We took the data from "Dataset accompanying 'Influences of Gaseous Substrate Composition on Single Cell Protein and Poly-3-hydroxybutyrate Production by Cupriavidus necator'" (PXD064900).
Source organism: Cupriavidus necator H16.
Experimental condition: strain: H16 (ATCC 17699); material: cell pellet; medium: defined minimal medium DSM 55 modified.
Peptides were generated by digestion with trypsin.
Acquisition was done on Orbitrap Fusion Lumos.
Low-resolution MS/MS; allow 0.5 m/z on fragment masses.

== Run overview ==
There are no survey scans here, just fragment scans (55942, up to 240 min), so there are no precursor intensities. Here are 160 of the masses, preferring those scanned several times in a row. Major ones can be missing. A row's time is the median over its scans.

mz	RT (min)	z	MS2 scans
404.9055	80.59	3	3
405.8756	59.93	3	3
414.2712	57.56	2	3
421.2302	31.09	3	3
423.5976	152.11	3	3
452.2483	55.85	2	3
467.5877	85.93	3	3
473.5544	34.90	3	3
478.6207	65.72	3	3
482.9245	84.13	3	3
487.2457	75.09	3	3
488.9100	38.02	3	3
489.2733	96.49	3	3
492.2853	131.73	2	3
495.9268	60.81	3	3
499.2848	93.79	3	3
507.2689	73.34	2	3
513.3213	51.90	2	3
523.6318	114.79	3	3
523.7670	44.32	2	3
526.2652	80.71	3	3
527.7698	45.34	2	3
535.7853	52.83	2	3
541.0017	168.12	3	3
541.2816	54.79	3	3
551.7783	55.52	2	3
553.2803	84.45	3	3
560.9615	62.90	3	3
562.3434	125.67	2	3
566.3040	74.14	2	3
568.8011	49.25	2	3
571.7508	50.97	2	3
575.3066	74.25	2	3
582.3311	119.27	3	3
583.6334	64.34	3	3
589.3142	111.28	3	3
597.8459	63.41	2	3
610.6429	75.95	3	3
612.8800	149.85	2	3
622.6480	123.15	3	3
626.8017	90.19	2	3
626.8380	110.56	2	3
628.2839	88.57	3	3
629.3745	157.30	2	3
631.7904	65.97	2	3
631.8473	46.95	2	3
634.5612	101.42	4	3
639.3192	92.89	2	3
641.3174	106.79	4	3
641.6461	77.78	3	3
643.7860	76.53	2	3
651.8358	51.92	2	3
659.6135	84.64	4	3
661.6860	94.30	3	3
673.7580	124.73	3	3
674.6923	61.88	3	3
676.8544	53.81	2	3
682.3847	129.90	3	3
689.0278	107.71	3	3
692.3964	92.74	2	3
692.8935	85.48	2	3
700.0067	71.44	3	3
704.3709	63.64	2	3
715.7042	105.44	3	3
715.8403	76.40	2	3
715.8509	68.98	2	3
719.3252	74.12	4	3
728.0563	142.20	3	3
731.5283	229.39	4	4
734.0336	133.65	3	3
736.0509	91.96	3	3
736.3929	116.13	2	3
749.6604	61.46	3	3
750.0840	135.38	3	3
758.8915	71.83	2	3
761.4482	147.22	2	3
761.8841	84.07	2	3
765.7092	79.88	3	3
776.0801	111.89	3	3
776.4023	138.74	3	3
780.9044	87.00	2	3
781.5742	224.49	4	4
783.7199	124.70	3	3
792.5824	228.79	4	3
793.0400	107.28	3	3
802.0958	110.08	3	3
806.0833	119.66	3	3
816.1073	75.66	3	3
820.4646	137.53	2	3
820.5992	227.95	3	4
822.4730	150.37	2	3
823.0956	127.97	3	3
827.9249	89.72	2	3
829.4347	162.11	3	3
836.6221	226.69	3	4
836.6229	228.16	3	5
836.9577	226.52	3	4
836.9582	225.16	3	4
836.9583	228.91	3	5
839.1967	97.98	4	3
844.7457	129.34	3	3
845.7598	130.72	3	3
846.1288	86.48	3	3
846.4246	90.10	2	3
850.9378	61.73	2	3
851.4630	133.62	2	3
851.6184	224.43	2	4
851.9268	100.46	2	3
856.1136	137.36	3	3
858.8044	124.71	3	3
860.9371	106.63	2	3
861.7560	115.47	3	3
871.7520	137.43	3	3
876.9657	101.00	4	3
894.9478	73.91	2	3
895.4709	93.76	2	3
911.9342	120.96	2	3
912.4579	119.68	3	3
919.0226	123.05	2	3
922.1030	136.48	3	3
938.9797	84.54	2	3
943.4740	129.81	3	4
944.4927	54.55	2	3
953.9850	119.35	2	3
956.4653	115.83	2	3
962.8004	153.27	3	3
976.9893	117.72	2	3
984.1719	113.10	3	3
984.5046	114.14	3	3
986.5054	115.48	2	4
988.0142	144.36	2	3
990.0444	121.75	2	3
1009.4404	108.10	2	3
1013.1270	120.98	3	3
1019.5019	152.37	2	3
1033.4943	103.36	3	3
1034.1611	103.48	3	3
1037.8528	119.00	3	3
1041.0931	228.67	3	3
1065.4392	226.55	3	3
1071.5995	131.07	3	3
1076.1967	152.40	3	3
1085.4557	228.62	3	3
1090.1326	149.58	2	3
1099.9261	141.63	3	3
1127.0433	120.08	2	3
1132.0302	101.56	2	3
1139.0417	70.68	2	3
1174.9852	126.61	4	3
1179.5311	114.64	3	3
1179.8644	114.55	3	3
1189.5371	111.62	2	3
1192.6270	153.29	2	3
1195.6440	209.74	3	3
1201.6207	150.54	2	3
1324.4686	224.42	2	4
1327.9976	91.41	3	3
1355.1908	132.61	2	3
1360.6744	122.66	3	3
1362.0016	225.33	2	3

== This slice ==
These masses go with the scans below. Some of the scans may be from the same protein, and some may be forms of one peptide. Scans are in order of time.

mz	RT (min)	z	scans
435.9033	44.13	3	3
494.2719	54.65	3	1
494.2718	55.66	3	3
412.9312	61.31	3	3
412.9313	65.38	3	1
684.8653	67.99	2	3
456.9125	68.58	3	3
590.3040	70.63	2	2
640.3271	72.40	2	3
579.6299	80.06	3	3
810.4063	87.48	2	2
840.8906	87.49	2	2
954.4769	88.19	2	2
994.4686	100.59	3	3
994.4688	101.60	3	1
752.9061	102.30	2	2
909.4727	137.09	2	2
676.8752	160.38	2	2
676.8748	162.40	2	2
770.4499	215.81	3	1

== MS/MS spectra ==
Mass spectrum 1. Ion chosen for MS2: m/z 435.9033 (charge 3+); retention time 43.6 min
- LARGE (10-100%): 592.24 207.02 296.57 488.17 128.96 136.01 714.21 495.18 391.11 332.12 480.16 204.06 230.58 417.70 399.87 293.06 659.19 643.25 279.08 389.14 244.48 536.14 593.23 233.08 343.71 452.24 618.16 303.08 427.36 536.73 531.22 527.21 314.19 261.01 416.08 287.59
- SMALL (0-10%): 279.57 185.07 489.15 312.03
What it could be:
1) AYRPPEPYKGK	99%
Identified fragments:
128.96,y1-H2O
136.01,Imm-Y
204.06,y2
207.02,a2
293.06,b5 2+
296.57,y5 2+
332.12,y3
391.11,b3
488.17,b4
489.15,b4 isotope
495.18,y4
536.14,y9 2+
592.24,y5
593.23,y5 isotope
714.21,b6

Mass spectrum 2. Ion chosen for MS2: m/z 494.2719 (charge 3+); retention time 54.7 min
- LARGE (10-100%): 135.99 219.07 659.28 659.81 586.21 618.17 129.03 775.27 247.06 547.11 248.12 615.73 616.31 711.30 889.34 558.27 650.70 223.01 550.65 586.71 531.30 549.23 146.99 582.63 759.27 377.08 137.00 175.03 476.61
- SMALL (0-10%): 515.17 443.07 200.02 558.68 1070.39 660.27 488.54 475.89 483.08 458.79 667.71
What it could be:
1) YSDERVILKETK	99%
Identified fragments:
129.03,y1-H2O
135.99,Imm-Y
146.99,y1
223.01,a2
377.08,y3
549.23,y9-H2O 2+
558.27,y9 2+
615.73,y10 2+
618.17,y5
659.28,y11 2+
667.71,b11 2+

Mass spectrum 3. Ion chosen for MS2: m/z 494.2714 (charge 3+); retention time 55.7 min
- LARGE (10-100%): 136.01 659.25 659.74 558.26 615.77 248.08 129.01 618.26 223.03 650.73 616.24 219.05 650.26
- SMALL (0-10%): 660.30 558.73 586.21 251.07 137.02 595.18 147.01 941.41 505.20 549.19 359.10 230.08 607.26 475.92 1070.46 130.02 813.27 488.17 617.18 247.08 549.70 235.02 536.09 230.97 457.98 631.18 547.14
Same precursor as scan 2. Shared peaks include scan 2's y1, y5, y9 2+, y10 2+ and y11 2+.
What it could be:
1) YSDERVILKETK	99%
Identified fragments:
129.01,y1-H2O
136.01,Imm-Y
147.01,y1
223.03,a2
230.08,y2-H2O
248.08,y2
251.07,b2
359.10,y3-H2O
505.20,y4
558.26,y9 2+
615.77,y10 2+
618.26,y5
650.26,y11-H2O 2+
659.25,y11 2+

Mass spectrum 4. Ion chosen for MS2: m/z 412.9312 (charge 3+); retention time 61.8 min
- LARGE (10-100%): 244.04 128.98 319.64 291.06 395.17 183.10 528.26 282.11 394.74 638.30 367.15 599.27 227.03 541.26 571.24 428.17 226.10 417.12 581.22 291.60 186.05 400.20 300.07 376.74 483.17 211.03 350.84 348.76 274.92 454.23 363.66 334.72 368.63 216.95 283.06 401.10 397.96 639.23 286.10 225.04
What it could be:
1) SRVGKAPIALPK	99%
Identified fragments:
128.98,y1-H2O
226.10,y2-H2O or b2-H2O
227.03,b2-NH3 or y2-NH3
244.04,y2 or b2
291.06,b6-H2O 2+
300.07,b6 2+
319.64,y6 2+
348.76,b7 2+
400.20,b4
428.17,y4
528.26,b5
541.26,y5
581.22,b6-H2O
599.27,b6
638.30,y6
639.23,y6 isotope

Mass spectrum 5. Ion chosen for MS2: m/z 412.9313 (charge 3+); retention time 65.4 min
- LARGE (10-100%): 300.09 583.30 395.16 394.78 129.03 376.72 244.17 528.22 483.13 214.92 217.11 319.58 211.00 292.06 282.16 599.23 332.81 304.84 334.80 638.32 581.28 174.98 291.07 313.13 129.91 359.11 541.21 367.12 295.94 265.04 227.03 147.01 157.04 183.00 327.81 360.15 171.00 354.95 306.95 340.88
The same precursor as scan 4, but 4 min later. Shared peaks include that scan's b5, b6, b6 2+, y5, y6 and y6 2+.
What it could be:
1) SRVGKAPIALPK	99%
Identified fragments:
129.03,y1-H2O
147.01,y1
227.03,b2-NH3 or y2-NH3
244.17,y2
291.07,b6-H2O 2+
300.09,b6 2+
319.58,y6 2+
528.22,b5
541.21,y5
581.28,b6-H2O
599.23,b6
638.32,y6

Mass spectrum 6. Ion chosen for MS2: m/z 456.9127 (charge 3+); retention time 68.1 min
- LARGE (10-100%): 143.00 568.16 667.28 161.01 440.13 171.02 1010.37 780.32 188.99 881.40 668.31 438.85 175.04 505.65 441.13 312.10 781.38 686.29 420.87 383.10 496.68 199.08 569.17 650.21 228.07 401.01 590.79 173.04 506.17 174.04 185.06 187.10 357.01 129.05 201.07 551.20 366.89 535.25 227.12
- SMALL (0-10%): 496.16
What it could be:
1) STGIETLVQQHR	99%
Identified fragments:
161.01,a2
171.02,b2-H2O
175.04,y1
188.99,b2
228.07,b3-H2O
312.10,y2
401.01,b8 2+
440.13,y3
496.68,y8-H2O 2+
505.65,y8 2+
551.20,y4-NH3
568.16,y4
569.17,y4 isotope
590.79,y10 2+
650.21,y5-NH3
667.28,y5
668.31,y5 isotope
780.32,y6
781.38,y6 isotope
881.40,y7
1010.37,y8

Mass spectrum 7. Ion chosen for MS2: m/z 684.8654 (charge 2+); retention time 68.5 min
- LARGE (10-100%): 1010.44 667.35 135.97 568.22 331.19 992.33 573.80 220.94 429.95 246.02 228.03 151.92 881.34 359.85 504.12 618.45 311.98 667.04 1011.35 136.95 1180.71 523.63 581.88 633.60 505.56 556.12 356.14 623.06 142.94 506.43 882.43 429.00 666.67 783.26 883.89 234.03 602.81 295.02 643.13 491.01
The same neutral mass as scan 6, at another charge and at about the same time. The peaks in common include that scan's y2, y4, y5, y7 and y8.
What it could be:
1) STGIETLVQQHR	99%
Identified fragments:
228.03,b3-H2O
246.02,b3
295.02,y2-NH3
311.98,y2
331.19,a4
568.22,y4
667.35,y5
783.26,b8-H2O
881.34,y7
882.43,y7 isotope
1010.44,y8
1011.35,y8 isotope
1180.71,y10

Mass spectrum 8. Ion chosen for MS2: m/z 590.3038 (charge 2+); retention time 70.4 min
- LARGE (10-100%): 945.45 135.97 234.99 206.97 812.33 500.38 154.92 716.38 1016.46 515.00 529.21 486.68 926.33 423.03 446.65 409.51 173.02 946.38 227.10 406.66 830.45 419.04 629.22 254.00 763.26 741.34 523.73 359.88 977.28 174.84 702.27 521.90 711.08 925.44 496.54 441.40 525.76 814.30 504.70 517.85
What it could be:
1) YADNSELLVR	99%
Identified fragments:
206.97,a2
234.99,b2
500.38,y4
629.22,y5
716.38,y6
830.45,y7
945.45,y8
946.38,y8 isotope
1016.46,y9

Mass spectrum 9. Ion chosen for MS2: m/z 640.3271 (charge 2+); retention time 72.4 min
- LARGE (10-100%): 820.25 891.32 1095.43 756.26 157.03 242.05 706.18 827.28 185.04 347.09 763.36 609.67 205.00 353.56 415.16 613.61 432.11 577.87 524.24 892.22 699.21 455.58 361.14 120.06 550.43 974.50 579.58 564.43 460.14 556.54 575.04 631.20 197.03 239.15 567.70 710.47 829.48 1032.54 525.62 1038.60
What it could be:
1) AIGFAGGPTSVM[Oxidation]R	99%
Identified fragments:
120.06,Imm-F
157.03,a2 or y1-H2O
185.04,b2
242.05,b3
353.56,y6 2+
361.14,a4
432.11,a5
460.14,b5
631.20,p-H2O 2+
706.18,y6
763.36,y7
820.25,y8
891.32,y9
892.22,y9 isotope
1095.43,y11

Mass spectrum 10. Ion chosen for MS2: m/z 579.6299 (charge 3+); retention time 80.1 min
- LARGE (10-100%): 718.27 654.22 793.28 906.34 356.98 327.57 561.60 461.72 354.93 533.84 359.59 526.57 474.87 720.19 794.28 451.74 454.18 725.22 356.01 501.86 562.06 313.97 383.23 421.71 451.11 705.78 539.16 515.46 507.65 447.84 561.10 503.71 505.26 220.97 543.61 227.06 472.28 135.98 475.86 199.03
What it could be:
1) NAEHELVLLPQM[Oxidation]GNR	90%
Identified fragments:
359.59,y6 2+
454.18,b8 2+
718.27,y6
725.22,b13 2+
793.28,b7
794.28,b7 isotope
906.34,b8

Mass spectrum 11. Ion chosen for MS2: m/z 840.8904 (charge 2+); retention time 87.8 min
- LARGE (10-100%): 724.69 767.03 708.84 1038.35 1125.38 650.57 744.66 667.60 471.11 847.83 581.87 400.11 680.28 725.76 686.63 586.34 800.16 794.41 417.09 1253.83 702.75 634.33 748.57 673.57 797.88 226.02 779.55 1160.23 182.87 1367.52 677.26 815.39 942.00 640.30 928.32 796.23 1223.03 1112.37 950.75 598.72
What it could be:
1) LEAELSGNFEAEESR	60%
Identified fragments:
1038.35,y9
1125.38,y10
1367.52,y12

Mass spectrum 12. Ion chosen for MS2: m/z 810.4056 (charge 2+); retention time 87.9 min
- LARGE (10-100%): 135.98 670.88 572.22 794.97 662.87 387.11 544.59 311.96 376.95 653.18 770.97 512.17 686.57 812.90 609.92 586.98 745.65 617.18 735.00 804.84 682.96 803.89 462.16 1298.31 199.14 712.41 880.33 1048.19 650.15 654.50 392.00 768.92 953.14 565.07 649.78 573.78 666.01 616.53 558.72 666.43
What it could be: no confident match

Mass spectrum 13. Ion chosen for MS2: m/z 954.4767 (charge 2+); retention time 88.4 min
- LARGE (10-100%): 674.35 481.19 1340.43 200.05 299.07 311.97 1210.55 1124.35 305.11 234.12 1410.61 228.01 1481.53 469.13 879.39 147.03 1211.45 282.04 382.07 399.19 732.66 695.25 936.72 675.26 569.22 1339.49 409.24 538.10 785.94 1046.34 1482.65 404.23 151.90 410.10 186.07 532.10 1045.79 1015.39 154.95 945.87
What it could be:
1) QAVQAAESSFNTAAQVASK	99%
Identified fragments:
147.03,y1
200.05,b2
234.12,y2
282.04,b3-NH3
299.07,b3
305.11,y3
399.19,a4
404.23,y4
409.24,b4-H2O
481.19,b5-NH3
532.10,y5
569.22,b6
674.35,y7
675.26,y7 isotope
1210.55,y12
1211.45,y12 isotope
1339.49,y13
1410.61,y14
1481.53,y15
1482.65,y15 isotope

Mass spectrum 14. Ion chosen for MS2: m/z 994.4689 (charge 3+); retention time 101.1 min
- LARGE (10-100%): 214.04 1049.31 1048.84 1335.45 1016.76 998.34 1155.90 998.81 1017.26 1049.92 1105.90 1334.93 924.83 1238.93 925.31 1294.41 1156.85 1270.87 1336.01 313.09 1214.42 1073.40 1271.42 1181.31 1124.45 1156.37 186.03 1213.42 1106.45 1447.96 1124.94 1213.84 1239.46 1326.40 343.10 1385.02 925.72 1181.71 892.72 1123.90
What it could be:
1) VNVENDTLTFSPADESREANALQGTM[Oxidation]R	90%
Identified fragments:
186.03,a2
214.04,b2
313.09,b3
924.83,y17 2+
998.34,y18 2+
1049.31,y19 2+
1105.90,y20 2+
1106.45,y10
1155.90,y21 2+
1213.42,y22 2+
1270.87,y23 2+
1335.45,y24 2+
1385.02,y25 2+

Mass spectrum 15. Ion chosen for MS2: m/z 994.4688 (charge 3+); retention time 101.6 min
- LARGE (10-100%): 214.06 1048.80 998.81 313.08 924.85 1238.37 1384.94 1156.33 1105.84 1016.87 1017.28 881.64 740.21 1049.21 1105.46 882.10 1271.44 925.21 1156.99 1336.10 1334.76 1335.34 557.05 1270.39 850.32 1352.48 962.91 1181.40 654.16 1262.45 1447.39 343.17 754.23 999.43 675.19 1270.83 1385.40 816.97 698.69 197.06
Same precursor as scan 14. Recurring here: scan 14's b3, y17 2+, y18 2+, y20 2+, y21 2+, y23 2+, y24 2+ and y25 2+.
What it could be:
1) VNVENDTLTFSPADESREANALQGTM[Oxidation]R	90%
Identified fragments:
197.06,b2-NH3
214.06,b2
313.08,b3
654.16,b6-NH3
675.19,y12 2+
740.21,y13 2+
754.23,b7-H2O
816.97,b15 2+
881.64,y16 2+
924.85,y17 2+
998.81,y18 2+
1048.80,y19 2+
1105.84,y20 2+
1156.33,y21 2+
1262.45,y11
1270.39,y23 2+
1335.34,y24 2+
1384.94,y25 2+

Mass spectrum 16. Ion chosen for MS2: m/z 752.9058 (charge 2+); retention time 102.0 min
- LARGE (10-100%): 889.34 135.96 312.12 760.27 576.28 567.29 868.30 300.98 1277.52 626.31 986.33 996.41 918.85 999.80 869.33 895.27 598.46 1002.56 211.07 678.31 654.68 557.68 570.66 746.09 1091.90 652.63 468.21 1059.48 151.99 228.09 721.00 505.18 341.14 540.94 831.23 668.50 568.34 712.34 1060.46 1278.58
What it could be:
1) VQM[Oxidation]AGIEALTGLTGK	90%
Identified fragments:
211.07,b2-NH3
228.09,b2
576.28,y6
760.27,y8
889.34,y9
1002.56,y10
1059.48,y11
1277.52,y13
1278.58,y13 isotope

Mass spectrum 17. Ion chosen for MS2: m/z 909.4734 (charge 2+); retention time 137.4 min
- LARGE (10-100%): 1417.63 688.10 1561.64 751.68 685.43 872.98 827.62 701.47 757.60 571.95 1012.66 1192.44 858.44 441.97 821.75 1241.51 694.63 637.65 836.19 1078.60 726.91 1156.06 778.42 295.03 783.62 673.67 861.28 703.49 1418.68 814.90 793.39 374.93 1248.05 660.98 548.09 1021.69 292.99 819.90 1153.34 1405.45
What it could be:
1) GAQGSPQDLADLYTLIR	90%
Identified fragments:
660.98,y11 2+
778.42,y6
1153.34,b12
1192.44,y10
1417.63,y12
1418.68,y12 isotope
1561.64,y14

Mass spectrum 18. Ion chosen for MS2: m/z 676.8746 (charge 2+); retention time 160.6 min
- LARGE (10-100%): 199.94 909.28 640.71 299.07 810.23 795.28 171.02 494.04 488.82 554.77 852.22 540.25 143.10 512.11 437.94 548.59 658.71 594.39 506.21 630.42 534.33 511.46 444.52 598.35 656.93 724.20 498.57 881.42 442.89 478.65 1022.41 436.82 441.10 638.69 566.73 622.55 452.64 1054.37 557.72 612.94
What it could be:
1) AQVPDLDAVLAGIA	90%
Identified fragments:
199.94,b2
299.07,b3
494.04,b5-NH3
810.23,b8
909.28,b9
1022.41,b10
1054.37,y11

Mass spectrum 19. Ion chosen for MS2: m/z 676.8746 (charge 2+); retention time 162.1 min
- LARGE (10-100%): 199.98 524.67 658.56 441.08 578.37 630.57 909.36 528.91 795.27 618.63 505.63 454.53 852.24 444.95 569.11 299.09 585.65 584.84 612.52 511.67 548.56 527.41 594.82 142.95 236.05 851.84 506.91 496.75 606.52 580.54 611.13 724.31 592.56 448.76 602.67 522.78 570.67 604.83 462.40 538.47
The same precursor as scan 18, but 2 min later. Shared peaks include that scan's b2, b3 and b9.
What it could be:
1) AQVPDLDAVLAGIA	90%
Identified fragments:
199.98,b2
299.09,b3
909.36,b9

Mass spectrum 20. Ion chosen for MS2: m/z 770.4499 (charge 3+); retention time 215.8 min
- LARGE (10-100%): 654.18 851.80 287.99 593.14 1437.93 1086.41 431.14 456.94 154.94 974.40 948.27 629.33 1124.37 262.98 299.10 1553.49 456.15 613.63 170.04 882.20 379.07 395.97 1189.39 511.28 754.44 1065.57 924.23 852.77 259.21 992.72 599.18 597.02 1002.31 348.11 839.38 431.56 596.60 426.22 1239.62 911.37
What it could be: unassigned

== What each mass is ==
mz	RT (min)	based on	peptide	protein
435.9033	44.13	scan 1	AYRPPEPYKGK	rplF
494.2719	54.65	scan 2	YSDERVILKETK	rplF
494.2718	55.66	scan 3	YSDERVILKETK	rplF
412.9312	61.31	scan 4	SRVGKAPIALPK	rplF
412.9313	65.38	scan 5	SRVGKAPIALPK	rplF
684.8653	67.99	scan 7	STGIETLVQQHR	PHG264
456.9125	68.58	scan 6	STGIETLVQQHR	PHG264
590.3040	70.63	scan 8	YADNSELLVR	3-deoxy-D-manno-oct-2-ulosonic acid (Kdo) hydroxylase (Q0KF38)
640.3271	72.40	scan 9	AIGFAGGPTSVM[Oxidation]R	PHG264
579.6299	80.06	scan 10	NAEHELVLLPQM[Oxidation]GNR	DUF853 domain-containing protein (Q0KD58)
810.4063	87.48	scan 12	unlabelled	-
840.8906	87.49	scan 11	LEAELSGNFEAEESR (uncertain)	PHG264, if the peptide is right
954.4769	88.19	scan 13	QAVQAAESSFNTAAQVASK	phaP4
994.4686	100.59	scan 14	VNVENDTLTFSPADESREANALQGTM[Oxidation]R	rplF
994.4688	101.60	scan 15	VNVENDTLTFSPADESREANALQGTM[Oxidation]R	rplF
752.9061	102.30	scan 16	VQM[Oxidation]AGIEALTGLTGK	phaP4
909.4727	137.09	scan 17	GAQGSPQDLADLYTLIR	3-deoxy-D-manno-oct-2-ulosonic acid (Kdo) hydroxylase (Q0KF38)
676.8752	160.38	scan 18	AQVPDLDAVLAGIA	PHG264
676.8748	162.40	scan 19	AQVPDLDAVLAGIA	PHG264
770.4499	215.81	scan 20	unlabelled	-

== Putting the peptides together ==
- Scans 1, 2, 3, 4, 5, 14 and 15: 4 peptides of Large ribosomal subunit protein uL6 (rplF, Q0K634). These scans cover residues 2-13, 43-69, 150-160 and 164-175 of its 177 residues.
- Scans 6, 7, 9, 18 and 19: 3 peptides of Hemerythrin domain-containing protein (PHG264, Q7WX78). These scans cover residues 2-13, 63-75 and 128-141 of its 141 residues. Scan 11 may belong here too.
- Scans 8 and 17: 2 peptides of 3-deoxy-D-manno-oct-2-ulosonic acid (Kdo) hydroxylase (H16_A0231, Q0KF38). These scans cover residues 94-110 and 112-121 of its 313 residues.
- Scans 13 and 16: 2 peptides of Phasin (PHA-granule associated protein) (phaP4, Q0JZM1). These scans cover residues 12-26 and 156-174 of its 189 residues.